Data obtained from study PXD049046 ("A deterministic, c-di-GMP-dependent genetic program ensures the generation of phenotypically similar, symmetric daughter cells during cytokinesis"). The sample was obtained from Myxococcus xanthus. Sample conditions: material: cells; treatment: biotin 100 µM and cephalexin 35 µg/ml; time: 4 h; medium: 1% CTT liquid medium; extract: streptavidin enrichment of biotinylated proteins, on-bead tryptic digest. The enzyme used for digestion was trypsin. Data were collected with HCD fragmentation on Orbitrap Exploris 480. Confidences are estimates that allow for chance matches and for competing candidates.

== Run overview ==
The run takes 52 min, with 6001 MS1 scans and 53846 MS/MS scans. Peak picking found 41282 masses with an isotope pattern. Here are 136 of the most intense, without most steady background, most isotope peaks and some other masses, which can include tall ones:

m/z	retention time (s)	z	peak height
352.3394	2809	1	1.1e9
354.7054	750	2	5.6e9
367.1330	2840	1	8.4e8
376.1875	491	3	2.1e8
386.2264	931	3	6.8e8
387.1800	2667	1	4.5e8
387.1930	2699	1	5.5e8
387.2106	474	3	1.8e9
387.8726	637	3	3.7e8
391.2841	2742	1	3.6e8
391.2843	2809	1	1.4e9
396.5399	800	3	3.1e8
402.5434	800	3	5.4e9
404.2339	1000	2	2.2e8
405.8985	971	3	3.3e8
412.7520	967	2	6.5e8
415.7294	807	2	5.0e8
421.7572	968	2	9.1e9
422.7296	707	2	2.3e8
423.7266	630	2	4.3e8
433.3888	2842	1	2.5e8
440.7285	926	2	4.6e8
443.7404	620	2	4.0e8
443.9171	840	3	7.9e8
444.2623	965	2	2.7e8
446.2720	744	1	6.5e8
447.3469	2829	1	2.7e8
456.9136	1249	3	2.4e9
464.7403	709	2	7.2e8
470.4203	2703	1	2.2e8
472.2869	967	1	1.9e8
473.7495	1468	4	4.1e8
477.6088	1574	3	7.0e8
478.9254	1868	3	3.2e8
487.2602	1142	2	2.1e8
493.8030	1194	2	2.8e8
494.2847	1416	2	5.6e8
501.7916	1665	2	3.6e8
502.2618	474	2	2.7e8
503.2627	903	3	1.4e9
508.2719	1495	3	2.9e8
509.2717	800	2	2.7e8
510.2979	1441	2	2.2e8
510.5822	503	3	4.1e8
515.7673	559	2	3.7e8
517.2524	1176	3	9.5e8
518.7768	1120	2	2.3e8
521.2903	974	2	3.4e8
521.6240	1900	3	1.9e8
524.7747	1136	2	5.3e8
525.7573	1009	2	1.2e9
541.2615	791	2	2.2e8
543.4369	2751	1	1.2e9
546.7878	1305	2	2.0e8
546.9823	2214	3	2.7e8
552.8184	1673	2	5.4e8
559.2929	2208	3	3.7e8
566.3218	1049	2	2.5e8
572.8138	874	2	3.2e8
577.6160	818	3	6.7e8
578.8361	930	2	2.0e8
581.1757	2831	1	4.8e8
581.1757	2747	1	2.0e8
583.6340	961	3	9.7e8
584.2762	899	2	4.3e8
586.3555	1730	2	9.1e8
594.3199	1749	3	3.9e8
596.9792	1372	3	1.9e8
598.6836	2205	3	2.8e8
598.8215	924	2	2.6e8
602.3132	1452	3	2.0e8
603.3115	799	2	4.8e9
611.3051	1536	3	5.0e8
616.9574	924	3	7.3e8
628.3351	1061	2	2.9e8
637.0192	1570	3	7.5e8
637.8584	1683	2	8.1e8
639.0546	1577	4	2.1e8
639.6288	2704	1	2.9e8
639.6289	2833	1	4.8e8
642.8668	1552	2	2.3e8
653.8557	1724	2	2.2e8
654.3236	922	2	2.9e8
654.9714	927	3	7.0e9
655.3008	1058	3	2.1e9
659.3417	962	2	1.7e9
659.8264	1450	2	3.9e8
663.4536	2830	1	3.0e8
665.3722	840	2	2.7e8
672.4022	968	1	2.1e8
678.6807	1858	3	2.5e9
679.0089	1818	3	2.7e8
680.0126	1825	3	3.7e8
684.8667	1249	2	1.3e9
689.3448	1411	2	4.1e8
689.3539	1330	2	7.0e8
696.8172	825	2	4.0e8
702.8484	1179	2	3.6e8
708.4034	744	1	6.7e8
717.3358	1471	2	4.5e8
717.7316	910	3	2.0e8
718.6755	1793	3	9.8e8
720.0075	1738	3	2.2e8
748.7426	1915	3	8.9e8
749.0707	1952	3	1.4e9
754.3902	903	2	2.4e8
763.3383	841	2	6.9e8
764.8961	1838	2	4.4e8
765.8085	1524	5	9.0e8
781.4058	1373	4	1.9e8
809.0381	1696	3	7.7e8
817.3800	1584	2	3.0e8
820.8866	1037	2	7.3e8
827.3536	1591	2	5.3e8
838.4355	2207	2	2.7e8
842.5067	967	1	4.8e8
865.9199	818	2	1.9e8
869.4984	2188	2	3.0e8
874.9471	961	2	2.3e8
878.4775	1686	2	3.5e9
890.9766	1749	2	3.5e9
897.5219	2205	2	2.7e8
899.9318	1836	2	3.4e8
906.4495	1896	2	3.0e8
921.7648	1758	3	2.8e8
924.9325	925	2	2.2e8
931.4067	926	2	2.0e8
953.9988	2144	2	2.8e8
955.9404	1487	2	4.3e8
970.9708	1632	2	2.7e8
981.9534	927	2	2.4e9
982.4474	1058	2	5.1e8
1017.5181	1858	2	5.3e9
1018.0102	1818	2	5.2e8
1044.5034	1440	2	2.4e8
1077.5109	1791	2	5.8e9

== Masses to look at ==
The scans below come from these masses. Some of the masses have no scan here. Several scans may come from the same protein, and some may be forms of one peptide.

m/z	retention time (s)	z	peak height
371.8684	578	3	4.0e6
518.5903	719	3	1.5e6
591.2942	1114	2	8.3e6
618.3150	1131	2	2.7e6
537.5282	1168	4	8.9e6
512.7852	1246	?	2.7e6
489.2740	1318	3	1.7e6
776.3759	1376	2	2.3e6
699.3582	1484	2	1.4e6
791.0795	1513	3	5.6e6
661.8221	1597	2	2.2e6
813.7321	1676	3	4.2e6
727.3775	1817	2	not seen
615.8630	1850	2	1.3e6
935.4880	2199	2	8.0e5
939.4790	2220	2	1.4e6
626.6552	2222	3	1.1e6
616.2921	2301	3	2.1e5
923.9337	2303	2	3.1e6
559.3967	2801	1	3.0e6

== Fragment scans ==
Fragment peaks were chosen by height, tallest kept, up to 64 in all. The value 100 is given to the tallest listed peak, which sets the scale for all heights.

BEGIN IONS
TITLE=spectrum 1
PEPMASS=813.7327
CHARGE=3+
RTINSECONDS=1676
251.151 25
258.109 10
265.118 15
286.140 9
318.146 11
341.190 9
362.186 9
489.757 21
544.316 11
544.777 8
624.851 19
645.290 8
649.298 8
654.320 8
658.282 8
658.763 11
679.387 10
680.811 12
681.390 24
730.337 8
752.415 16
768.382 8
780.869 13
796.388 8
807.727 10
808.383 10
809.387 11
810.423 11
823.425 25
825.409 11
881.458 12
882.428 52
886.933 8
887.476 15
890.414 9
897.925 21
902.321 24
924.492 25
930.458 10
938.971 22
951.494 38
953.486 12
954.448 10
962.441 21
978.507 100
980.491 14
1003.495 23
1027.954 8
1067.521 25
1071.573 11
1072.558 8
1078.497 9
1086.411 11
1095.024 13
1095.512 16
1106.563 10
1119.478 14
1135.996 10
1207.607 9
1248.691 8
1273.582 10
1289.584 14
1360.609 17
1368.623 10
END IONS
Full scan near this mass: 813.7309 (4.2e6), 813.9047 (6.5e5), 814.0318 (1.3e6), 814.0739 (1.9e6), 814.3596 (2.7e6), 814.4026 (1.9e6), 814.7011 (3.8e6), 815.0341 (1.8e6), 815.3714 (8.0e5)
Explained peaks: [(544.316, "y_5"), (681.390, "y_6 +H"), (341.190, "y_6++"), (752.415, "y_7 +A"), (924.492, "y_9 +TA"), (1071.573, "y_10 +F"), (886.933, "y_17++"), (1095.024, "y_20++ +ETW"), (251.151, "b_2 +HL"), (823.425, "b_7"), (649.298, "b_11++"), (1368.623, "b_12 +A"), (362.186, "b_3-H2O"), (807.727, "precursor-H2O+++")]
Call: HLETWGVTEDEAFTAAHANLAR (prob. 0.90)

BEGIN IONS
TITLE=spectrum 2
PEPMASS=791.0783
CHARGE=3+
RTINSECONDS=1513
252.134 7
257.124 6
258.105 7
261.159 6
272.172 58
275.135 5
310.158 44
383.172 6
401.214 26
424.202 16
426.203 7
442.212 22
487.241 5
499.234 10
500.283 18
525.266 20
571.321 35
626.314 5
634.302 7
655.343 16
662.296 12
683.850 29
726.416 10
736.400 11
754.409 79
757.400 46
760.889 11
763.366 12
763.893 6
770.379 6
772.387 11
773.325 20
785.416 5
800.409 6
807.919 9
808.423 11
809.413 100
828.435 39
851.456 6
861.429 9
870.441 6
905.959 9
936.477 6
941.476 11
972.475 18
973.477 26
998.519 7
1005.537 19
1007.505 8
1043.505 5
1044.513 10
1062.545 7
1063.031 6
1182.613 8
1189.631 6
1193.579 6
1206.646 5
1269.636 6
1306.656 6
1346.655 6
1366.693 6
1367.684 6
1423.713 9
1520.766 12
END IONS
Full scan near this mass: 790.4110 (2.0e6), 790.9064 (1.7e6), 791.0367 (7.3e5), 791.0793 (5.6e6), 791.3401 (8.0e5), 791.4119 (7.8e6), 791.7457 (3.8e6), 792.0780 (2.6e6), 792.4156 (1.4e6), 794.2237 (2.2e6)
Explained peaks: [(272.172, "y_2 +PR"), (401.214, "y_3 +E"), (500.283, "y_4 +V"), (571.321, "y_5 +A"), (757.400, "y_6 +W"), (828.435, "y_7 +A"), (1182.613, "y_8 +K[+226.0776]"), (1269.636, "y_9 +S"), (1366.693, "y_10 +P"), (683.850, "y_10++"), (1423.713, "y_11 +G"), (1520.766, "y_12 +P"), (760.889, "y_12++"), (809.413, "y_13++ +P"), (655.343, "b_7"), (754.409, "b_8 +V"), (851.456, "b_9 +P"), (1005.537, "b_11 +PG"), (1189.631, "b_13 +PS"), (807.919, "b_15++ +K[+226.0776]A"), (936.477, "b_17++ +WA"), (626.314, "y_9-H2O++"), (800.409, "y_13-H2O++"), (1062.545, "y_19-H2O++"), (1063.031, "y_19-NH3++"), (736.400, "b_8-H2O"), (763.893, "b_14-NH3++"), (726.416, "a_8"), (252.134, "PPG internal"), (424.202, "SK[+226.0776]-H2O internal"), (442.212, "SK[+226.0776] internal"), (525.266, "PAAGEV internal"), (808.423, "b_15++ isotope")]
Call: KTPAAGEVPPGPSK[+226.0776]AWAVEPR (prob. 0.90)

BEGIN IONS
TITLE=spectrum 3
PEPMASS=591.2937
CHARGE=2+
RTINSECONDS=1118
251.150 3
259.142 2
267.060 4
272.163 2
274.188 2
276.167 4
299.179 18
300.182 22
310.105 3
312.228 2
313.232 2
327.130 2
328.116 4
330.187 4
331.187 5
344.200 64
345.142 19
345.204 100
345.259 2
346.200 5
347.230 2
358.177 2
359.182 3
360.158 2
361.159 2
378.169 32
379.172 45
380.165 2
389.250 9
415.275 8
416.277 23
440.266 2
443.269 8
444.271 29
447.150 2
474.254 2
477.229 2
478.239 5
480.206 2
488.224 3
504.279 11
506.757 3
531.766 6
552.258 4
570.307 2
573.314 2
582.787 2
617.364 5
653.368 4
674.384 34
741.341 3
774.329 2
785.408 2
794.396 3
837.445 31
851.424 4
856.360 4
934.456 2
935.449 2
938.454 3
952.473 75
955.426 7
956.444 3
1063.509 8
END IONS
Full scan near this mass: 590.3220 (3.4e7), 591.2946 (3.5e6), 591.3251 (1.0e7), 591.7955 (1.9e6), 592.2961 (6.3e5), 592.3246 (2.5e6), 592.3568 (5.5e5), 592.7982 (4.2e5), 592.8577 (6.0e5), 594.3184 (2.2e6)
Explained peaks: [(276.167, "y_2 +TR"), (389.250, "y_3 +I"), (504.279, "y_4 +D"), (617.364, "y_5 +L"), (674.384, "y_6 +G"), (837.445, "y_7 +Y"), (952.473, "y_8 +D"), (345.142, "b_3 +TQD"), (259.142, "y_2-NH3"), (300.182, "y_5-H2O++"), (934.456, "y_8-H2O"), (935.449, "y_8-NH3"), (1063.509, "y_9-NH3"), (531.766, "y_9-H2O++"), (327.130, "b_3-H2O"), (328.116, "b_3-NH3"), (582.787, "precursor-NH3++")]
Call: TQDYGLDITR (prob. 0.99)

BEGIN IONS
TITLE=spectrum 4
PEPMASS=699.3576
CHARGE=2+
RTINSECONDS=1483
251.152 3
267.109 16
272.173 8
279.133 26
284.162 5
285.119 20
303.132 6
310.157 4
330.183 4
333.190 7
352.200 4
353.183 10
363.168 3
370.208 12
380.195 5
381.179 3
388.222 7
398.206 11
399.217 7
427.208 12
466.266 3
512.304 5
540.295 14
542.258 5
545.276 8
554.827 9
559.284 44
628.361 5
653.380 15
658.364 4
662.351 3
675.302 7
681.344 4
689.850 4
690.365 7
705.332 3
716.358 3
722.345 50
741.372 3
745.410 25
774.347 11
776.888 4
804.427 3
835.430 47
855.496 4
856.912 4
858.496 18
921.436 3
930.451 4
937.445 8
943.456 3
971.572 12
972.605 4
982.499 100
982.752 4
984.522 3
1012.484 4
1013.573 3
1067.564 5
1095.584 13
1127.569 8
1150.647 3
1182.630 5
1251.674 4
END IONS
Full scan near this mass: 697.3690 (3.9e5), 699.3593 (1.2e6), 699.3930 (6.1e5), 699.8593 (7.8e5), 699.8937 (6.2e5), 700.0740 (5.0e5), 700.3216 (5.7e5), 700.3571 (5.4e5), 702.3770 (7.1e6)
Explained peaks: [(333.190, "y_3 +GTR"), (559.284, "y_5 +PE"), (722.345, "y_6 +Y"), (835.430, "y_7 +L"), (982.499, "y_8 +F"), (1095.584, "y_9 +I"), (1182.630, "y_10 +S"), (303.132, "b_4"), (542.258, "y_5-NH3"), (705.332, "y_6-NH3"), (285.119, "b_4-H2O"), (398.206, "b_5-H2O"), (545.276, "b_6-H2O"), (658.364, "b_7-H2O")]
Call: GGTSIFLYPEGTR (prob. 0.99)
Further peaks fit a co-eluting peptide: AAFHLIPSTEIAK, charge 2, m/z 699.39; its peaks: b_4 427.208, b_5 540.295, b_6 653.380, y_7 745.410, y_8 858.496, y_9 971.572, b_12 1251.674

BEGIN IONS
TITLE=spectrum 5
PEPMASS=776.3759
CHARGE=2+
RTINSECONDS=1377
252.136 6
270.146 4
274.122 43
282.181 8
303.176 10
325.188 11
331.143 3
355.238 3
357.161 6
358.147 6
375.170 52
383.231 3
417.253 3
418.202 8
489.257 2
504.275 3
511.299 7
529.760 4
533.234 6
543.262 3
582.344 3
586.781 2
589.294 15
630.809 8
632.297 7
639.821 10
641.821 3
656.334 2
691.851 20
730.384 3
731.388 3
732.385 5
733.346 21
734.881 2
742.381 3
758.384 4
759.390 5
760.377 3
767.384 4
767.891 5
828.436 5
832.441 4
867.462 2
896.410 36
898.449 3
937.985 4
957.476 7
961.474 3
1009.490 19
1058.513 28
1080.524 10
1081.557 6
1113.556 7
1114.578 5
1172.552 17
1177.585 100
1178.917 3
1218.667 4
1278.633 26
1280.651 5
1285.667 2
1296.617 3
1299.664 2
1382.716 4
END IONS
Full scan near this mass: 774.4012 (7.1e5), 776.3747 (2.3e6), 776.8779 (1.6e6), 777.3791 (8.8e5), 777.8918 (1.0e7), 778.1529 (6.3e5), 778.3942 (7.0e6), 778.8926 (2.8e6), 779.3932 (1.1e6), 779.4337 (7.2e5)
Explained peaks: [(303.176, "y_3 +AGR"), (418.202, "y_4 +D"), (533.234, "y_5 +D"), (632.297, "y_6 +V"), (733.346, "y_7 +T"), (896.410, "y_8 +Y"), (1009.490, "y_9 +L"), (1080.524, "y_10 +A"), (1177.585, "y_11 +P"), (589.294, "y_11++"), (1278.633, "y_12 +T"), (639.821, "y_12++"), (274.122, "b_2 +C[+57.0215]L"), (375.170, "b_3 +T"), (543.262, "b_5 +PA"), (656.334, "b_6 +L"), (630.809, "y_12-H2O++"), (357.161, "b_3-H2O"), (767.384, "precursor-H2O++"), (252.136, "TPA-H2O internal"), (270.146, "TPA internal"), (282.181, "PAL internal"), (383.231, "LTPA internal"), (767.891, "precursor-H2O++ isotope")]
Call: C[+57.0215]LTPALYTVDDAGR (prob. 0.99)

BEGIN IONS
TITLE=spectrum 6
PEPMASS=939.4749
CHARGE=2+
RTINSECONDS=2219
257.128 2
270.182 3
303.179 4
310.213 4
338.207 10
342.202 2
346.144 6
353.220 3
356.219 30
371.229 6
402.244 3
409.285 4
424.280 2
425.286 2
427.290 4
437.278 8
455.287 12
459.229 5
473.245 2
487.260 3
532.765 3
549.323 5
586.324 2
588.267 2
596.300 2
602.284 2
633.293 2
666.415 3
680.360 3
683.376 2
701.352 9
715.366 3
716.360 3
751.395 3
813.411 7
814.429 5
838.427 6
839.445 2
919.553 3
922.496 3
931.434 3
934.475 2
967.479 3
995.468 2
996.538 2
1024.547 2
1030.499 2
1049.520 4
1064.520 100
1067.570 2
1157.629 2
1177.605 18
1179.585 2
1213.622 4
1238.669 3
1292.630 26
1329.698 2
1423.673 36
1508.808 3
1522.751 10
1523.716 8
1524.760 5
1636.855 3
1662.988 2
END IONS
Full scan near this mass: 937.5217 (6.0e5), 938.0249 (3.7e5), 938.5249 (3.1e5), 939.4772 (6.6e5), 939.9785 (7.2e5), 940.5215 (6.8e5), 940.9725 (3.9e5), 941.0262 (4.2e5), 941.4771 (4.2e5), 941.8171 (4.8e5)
Explained peaks: [(303.179, "y_2 +QR"), (402.244, "y_3 +V"), (549.323, "y_4 +F"), (680.360, "y_5 +M"), (751.395, "y_6 +A"), (838.427, "y_7 +S"), (967.479, "y_8 +E"), (1064.520, "y_9 +P"), (532.765, "y_9++"), (1177.605, "y_10 +L"), (1292.630, "y_11 +D"), (1423.673, "y_12 +M"), (1522.751, "y_13 +V"), (356.219, "b_3 +ELL"), (455.287, "b_4 +V"), (586.324, "b_5 +M"), (701.352, "b_6 +D"), (814.429, "b_7 +L"), (338.207, "b_3-H2O"), (437.278, "b_4-H2O"), (427.290, "a_4"), (346.144, "VMD internal"), (459.229, "LVMD internal")]
Call: ELLVMDLPESAMFVQR (prob. 0.99)

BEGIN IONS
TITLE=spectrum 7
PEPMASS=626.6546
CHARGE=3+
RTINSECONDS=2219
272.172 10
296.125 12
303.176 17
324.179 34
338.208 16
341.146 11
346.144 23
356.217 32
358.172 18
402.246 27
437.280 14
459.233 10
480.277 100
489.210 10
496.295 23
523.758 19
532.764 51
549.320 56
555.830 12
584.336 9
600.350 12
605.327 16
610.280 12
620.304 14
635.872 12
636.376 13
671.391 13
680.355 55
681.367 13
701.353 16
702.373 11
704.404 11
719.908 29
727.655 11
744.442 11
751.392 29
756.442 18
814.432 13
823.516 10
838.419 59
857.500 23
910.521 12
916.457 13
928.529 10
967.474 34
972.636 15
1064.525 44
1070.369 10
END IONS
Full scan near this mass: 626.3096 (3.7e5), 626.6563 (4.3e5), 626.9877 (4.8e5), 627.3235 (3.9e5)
Same neutral mass as scan 6, at another charge and at about the same time. Shared peaks include that scan's y_3, y_4, y_5, y_6, y_7, y_8, y_9 and y_9++.
Explained peaks: [(303.176, "y_2 +QR"), (402.246, "y_3 +V"), (549.320, "y_4 +F"), (680.355, "y_5 +M"), (751.392, "y_6 +A"), (838.419, "y_7 +S"), (967.474, "y_8 +E"), (1064.525, "y_9 +P"), (532.764, "y_9++"), (356.217, "b_3 +ELL"), (701.353, "b_6 +VMD"), (814.432, "b_7 +L"), (523.758, "y_9-H2O++"), (338.208, "b_3-H2O"), (437.280, "b_4-H2O"), (346.144, "VMD internal")]
Call: ELLVMDLPESAMFVQR (prob. 0.99)

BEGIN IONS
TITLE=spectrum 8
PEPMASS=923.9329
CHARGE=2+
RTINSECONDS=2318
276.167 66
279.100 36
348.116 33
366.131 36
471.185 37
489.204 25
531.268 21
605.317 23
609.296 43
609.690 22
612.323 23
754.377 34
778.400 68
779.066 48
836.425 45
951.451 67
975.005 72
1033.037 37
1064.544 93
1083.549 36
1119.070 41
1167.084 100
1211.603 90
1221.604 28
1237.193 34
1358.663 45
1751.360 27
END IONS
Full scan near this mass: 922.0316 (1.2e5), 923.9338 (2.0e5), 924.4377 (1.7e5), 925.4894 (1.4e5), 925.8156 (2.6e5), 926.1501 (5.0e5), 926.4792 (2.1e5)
Explained peaks: [(276.167, "y_2 +TR"), (609.296, "y_5 +FAD"), (836.425, "y_7 +NL"), (951.451, "y_8 +D"), (1064.544, "y_9 +L"), (1211.603, "y_10 +F"), (1358.663, "y_11 +F"), (489.204, "b_6"), (471.185, "b_6-H2O")]
Call: AGSDGTFFLDNLFADTR (prob. 0.90)

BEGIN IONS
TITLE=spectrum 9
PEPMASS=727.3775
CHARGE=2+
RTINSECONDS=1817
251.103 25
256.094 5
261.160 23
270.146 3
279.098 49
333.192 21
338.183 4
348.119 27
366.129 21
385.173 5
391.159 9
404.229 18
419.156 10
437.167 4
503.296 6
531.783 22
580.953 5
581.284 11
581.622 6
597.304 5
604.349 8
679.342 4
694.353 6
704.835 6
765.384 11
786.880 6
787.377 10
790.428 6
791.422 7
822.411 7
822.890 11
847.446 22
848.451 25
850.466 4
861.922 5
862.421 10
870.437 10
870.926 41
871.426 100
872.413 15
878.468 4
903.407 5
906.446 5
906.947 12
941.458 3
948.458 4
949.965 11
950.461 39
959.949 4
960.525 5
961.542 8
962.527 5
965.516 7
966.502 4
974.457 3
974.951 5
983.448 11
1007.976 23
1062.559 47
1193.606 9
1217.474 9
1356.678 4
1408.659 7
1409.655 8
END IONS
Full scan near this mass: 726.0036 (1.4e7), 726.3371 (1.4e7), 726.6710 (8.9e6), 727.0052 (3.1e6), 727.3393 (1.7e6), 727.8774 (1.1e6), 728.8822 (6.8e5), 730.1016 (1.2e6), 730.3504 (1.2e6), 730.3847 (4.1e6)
Explained peaks: [(338.183, "y_2 +YR"), (694.353, "y_5 +QVE"), (765.384, "y_6 +A"), (878.468, "y_7 +I"), (1062.559, "y_9 +PS"), (531.783, "y_9++"), (1193.606, "y_10 +M"), (597.304, "y_10++"), (261.160, "b_2 +FL")]
Call: FLMPSIAQVEYR (prob. 0.99)

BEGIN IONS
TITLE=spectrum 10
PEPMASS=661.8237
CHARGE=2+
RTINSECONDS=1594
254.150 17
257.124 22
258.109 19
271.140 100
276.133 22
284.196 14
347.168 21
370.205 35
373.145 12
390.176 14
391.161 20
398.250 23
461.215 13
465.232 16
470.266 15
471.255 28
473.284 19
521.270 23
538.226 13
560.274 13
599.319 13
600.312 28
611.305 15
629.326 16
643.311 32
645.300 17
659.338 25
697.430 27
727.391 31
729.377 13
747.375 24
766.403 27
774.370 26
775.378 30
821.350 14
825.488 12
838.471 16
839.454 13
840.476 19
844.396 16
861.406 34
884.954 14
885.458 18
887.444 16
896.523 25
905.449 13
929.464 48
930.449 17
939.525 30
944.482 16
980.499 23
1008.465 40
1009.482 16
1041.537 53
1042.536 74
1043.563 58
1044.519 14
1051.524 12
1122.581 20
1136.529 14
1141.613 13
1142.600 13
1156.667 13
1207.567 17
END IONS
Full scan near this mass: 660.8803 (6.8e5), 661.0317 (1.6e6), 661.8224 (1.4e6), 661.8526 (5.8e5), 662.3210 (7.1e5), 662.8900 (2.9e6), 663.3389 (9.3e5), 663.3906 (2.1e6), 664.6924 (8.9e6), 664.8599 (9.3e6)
Explained peaks: [(271.140, "b_3 +AAQ"), (370.205, "b_4 +V"), (471.255, "b_5 +T"), (747.375, "b_7 +FE"), (861.406, "b_8 +N"), (1008.465, "b_9 +F"), (1136.529, "b_10 +Q"), (1207.567, "b_11 +A"), (600.312, "b_6-H2O"), (844.396, "b_8-NH3"), (347.168, "FQA internal"), (390.176, "NFQ internal"), (391.161, "FEN internal"), (461.215, "NFQA internal"), (538.226, "FENF internal")]
Call: AAQVTFENFQAP (prob. 0.99)
Further peaks fit a co-eluting peptide: LVGEAEKLVPGIDADNLAR, charge 3, m/z 660.70; its peaks: y_4 473.284, b_7 727.391, y_7 774.370, b_8 840.476

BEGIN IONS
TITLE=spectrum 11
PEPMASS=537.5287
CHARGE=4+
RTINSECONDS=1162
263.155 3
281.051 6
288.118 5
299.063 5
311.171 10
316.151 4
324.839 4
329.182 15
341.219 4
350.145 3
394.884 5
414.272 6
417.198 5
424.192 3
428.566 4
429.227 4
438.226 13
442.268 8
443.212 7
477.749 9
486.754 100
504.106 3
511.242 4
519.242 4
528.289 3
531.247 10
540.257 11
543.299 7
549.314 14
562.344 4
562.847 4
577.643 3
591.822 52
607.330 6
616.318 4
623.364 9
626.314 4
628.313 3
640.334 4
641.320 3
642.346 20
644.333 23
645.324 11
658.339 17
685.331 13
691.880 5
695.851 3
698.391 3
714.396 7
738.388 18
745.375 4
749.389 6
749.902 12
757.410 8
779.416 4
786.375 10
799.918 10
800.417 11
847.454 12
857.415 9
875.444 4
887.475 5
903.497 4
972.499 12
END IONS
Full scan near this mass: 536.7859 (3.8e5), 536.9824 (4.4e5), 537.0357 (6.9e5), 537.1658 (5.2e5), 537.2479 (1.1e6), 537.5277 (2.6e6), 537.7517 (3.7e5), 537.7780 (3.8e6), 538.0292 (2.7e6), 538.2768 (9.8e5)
Explained peaks: no assignments
Call: unknown

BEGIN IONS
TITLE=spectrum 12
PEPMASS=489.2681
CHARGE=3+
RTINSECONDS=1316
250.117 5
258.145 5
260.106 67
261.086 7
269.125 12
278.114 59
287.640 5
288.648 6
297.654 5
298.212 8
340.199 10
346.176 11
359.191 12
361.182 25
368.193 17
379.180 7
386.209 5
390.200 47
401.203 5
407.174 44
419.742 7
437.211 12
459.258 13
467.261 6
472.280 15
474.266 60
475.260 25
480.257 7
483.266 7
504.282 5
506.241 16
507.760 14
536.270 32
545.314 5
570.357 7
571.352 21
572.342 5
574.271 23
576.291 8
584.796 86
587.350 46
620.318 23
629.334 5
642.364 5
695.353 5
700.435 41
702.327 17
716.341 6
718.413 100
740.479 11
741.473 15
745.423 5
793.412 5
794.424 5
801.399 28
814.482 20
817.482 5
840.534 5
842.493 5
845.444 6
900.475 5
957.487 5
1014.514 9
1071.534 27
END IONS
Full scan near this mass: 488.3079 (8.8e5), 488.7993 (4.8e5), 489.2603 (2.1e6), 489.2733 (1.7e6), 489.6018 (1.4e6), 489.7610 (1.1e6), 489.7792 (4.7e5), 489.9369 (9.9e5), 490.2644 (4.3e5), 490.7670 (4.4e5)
Explained peaks: [(437.211, "y_3 +FDR"), (574.271, "y_4 +H"), (287.640, "y_4++"), (702.327, "y_5 +Q"), (801.399, "y_6 +V"), (401.203, "y_6++"), (900.475, "y_7 +V"), (957.487, "y_8 +G"), (1014.514, "y_9 +G"), (507.760, "y_9++"), (1071.534, "y_10 +G"), (536.270, "y_10++"), (584.796, "y_11++ +P"), (390.200, "y_11+++"), (620.318, "y_12++ +A"), (298.212, "b_3 +LLA"), (576.291, "y_11-NH3++"), (483.266, "precursor-H2O+++"), (269.125, "PGGG internal"), (368.193, "PGGGV internal"), (467.261, "PGGGVV internal")]
Call: LLAPGGGVVQHFDR (prob. 0.99)
Further peaks fit a co-eluting peptide: C[+57.0215]VFVIDPK, charge 2, m/z 489.26; its peaks: b_2 260.106, y_3 359.191, b_3 407.174, b_4 506.241, y_6 718.413, y_7 817.482

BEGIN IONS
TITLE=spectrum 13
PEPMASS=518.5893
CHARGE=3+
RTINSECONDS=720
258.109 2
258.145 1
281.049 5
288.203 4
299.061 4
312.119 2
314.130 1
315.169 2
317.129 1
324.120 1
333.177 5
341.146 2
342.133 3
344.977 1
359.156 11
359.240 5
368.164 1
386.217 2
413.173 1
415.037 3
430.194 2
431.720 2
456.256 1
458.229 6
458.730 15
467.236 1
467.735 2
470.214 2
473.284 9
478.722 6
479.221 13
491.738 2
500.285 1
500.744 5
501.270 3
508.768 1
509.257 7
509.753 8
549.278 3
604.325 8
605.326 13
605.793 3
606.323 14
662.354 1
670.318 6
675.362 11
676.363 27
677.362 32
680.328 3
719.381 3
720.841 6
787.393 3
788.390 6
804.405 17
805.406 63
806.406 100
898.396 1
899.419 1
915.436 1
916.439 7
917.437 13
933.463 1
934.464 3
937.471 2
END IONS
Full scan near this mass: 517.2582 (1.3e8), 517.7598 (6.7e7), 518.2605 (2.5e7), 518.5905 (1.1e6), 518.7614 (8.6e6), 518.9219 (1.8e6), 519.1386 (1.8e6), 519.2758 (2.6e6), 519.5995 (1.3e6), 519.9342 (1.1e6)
Explained peaks: [(605.793, "y_11++"), (670.318, "y_12++ +E"), (720.841, "y_13++ +T"), (787.393, "b_7"), (916.439, "b_8 +E"), (458.730, "b_8++"), (386.217, "y_4-H2O"), (458.229, "y_5-NH3"), (899.419, "b_8-NH3")]
Call: LTESAEREYAAASR (prob. 0.90)
Further peaks fit a co-eluting peptide: TQEAMNAIR, charge 2, m/z 517.26; its peaks: y_2 288.203, b_3 359.156, y_3 359.240, b_4 430.194, y_4 473.284, y_5 604.325, y_6 675.362, y_7 804.405

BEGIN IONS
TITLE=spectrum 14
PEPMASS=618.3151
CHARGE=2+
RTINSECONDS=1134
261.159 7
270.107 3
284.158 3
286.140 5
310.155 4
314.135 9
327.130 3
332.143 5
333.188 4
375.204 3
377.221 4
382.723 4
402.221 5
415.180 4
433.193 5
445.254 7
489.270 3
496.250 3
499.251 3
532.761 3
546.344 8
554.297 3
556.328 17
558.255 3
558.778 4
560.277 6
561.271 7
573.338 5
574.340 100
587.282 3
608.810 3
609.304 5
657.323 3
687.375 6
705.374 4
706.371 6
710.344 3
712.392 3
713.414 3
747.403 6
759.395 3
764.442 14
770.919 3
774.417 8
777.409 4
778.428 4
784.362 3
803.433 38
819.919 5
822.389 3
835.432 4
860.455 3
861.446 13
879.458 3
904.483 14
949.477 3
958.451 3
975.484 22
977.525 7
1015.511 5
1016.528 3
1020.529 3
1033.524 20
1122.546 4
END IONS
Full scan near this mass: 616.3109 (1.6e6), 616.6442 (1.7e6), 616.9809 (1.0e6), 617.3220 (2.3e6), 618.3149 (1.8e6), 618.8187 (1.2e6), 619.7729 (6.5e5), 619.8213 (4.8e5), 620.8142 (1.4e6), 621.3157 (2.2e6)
Explained peaks: [(377.221, "y_3 +MVK"), (803.433, "y_7"), (402.221, "y_7++"), (904.483, "y_8 +T"), (1033.524, "y_9 +E"), (332.143, "b_3 +TTE"), (433.193, "b_4 +T"), (1015.511, "y_9-H2O"), (558.778, "y_10-H2O++"), (314.135, "b_3-H2O"), (415.180, "b_4-H2O"), (609.304, "precursor-H2O++"), (286.140, "TPS internal"), (558.255, "PSLEM internal"), (657.323, "PSLEMV internal")]
Call: TTETPSLEMVK (prob. 0.99)

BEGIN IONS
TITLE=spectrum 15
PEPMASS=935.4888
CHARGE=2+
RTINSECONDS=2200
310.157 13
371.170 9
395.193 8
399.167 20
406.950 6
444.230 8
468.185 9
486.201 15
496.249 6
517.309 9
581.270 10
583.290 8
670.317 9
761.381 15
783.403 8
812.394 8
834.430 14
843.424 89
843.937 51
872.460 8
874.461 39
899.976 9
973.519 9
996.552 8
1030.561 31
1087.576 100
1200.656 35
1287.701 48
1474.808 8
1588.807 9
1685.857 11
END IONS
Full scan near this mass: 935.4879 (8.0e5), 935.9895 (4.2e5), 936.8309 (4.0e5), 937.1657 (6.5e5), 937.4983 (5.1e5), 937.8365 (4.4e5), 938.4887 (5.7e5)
Explained peaks: [(517.309, "y_5"), (761.381, "y_7 +ED"), (874.461, "y_8 +L"), (973.519, "y_9 +V"), (1030.561, "y_10 +G"), (1087.576, "y_11 +G"), (1200.656, "y_12 +L"), (1287.701, "y_13 +S"), (1588.807, "y_15 +DW"), (1685.857, "y_16 +P"), (843.424, "y_16++"), (899.976, "y_17++ +L"), (583.290, "b_5"), (670.317, "b_6 +S"), (783.403, "b_7 +L"), (834.430, "y_16-H2O++"), (399.167, "PDW internal"), (486.201, "PDWS internal")]
Call: ALPDWSLGGVLEDATVAR (prob. 0.99)

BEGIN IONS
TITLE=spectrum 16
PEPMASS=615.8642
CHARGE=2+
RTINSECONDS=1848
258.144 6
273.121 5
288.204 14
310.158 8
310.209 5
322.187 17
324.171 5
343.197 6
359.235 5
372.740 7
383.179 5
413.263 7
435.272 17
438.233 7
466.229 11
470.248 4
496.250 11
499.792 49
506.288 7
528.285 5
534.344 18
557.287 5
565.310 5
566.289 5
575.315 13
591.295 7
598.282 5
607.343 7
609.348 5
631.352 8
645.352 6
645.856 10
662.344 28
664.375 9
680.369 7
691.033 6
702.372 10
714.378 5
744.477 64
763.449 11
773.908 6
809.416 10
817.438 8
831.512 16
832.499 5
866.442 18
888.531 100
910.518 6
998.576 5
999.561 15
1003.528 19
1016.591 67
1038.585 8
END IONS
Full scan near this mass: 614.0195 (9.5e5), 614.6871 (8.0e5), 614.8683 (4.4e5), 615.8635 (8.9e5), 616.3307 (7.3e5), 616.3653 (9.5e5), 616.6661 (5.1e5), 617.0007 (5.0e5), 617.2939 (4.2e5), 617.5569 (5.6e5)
Explained peaks: [(322.187, "y_2 +FR"), (435.272, "y_3 +L"), (534.344, "y_4 +V"), (744.477, "y_6 +PL"), (372.740, "y_6++"), (831.512, "y_7 +S"), (888.531, "y_8 +G"), (1016.591, "y_9 +Q"), (343.197, "b_3 +TLQ"), (998.576, "y_9-H2O"), (999.561, "y_9-NH3"), (499.792, "y_9-H2O++"), (566.289, "b_6-H2O"), (680.369, "b_7-NH3"), (607.343, "precursor-NH3++"), (273.121, "QGS internal")]
Call: TLQGSPLVLFR (prob. 0.99)
Further peaks fit a co-eluting peptide: IGAVHSVVFAGFSSEALR, charge 3, m/z 616.33; its peaks: y_2 288.204, b_6 565.310, y_5 575.315, y_6 662.344, b_7 664.375, b_8 763.449, y_7 809.416, y_8 866.442, b_9 910.518

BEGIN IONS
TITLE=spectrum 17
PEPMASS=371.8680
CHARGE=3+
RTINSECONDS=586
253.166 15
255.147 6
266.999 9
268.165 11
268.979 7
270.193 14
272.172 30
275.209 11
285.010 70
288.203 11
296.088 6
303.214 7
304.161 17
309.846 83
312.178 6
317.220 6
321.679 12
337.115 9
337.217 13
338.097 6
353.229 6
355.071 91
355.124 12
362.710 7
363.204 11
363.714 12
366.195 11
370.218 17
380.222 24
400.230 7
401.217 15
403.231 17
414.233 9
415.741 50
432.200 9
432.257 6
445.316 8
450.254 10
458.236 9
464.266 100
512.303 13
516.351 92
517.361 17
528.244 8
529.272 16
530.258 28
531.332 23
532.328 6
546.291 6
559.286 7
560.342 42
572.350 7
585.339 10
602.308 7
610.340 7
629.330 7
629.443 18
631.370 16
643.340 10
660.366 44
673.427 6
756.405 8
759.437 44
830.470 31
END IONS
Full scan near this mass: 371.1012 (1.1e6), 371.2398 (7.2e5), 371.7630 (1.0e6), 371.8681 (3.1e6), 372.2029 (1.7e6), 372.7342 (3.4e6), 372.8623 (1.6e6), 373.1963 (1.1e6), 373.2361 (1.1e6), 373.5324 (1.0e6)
Explained peaks: [(304.161, "y_2 +ER"), (403.231, "y_3 +V"), (531.332, "y_4 +K"), (660.366, "y_5 +E"), (759.437, "y_6 +V"), (380.222, "y_6++"), (830.470, "y_7 +A"), (415.741, "y_7++"), (464.266, "y_8++ +P"), (309.846, "y_8+++"), (643.340, "y_5-NH3"), (321.679, "y_5-H2O++"), (366.195, "precursor-NH3+++"), (268.165, "PAV internal")]
Call: ADPAVEKVER (prob. 0.99)

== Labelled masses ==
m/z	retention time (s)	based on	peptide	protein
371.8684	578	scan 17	ADPAVEKVER	DUF1444 domain-containing protein (Q1CWR2)
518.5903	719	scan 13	LTESAEREYAAASR	DUF1444 domain-containing protein (Q1CWR2)
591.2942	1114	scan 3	TQDYGLDITR	DUF1444 domain-containing protein (Q1CWR2)
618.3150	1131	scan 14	TTETPSLEMVK	DUF1444 domain-containing protein (Q1CWR2)
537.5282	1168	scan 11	unknown	-
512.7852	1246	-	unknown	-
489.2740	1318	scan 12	LLAPGGGVVQHFDR	(2Fe-2S)-binding protein (A0AAE6FWG1)
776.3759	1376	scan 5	C[+57.0215]LTPALYTVDDAGR	DUF1444 domain-containing protein (Q1CWR2)
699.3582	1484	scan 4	GGTSIFLYPEGTR	1-acyl-sn-glycerol-3-phosphate acyltransferase (A0AAE6G026)
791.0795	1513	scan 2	KTPAAGEVPPGPSK[+226.0776]AWAVEPR	DUF1444 domain-containing protein (Q1CWR2)
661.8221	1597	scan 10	AAQVTFENFQAP	DUF1444 domain-containing protein (Q1CWR2)
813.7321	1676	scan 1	HLETWGVTEDEAFTAAHANLAR	DUF1444 domain-containing protein (Q1CWR2)
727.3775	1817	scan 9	FLMPSIAQVEYR	(2Fe-2S)-binding protein (A0AAE6FWG1)
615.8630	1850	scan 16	TLQGSPLVLFR	(2Fe-2S)-binding protein (A0AAE6FWG1)
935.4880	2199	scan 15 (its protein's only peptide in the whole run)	ALPDWSLGGVLEDATVAR	Response regulator (Q1D414) (rests on one peptide)
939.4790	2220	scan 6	ELLVMDLPESAMFVQR	DUF1444 domain-containing protein (Q1CWR2)
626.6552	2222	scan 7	ELLVMDLPESAMFVQR	DUF1444 domain-containing protein (Q1CWR2)
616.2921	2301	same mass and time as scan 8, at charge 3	AGSDGTFFLDNLFADTR	DUF1444 domain-containing protein (Q1CWR2)
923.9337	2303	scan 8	AGSDGTFFLDNLFADTR	DUF1444 domain-containing protein (Q1CWR2)
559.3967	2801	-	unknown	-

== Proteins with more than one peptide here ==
- Scans 1, 2, 3, 5, 6, 7, 8, 10, 13, 14 and 17: 10 peptides of DUF1444 domain-containing protein (MXAN_7048, Q1CWR2). These scans cover residues 33-53, 66-75, 77-103, 172-187, 189-210, 281-308, 430-440 and 444-455 of its 455 residues.
- Scans 9, 12 and 16: 3 peptides of (2Fe-2S)-binding protein (BHS09_05060, A0AAE6FWG1). These scans cover residues 43-53 and 223-248 of its 363 residues.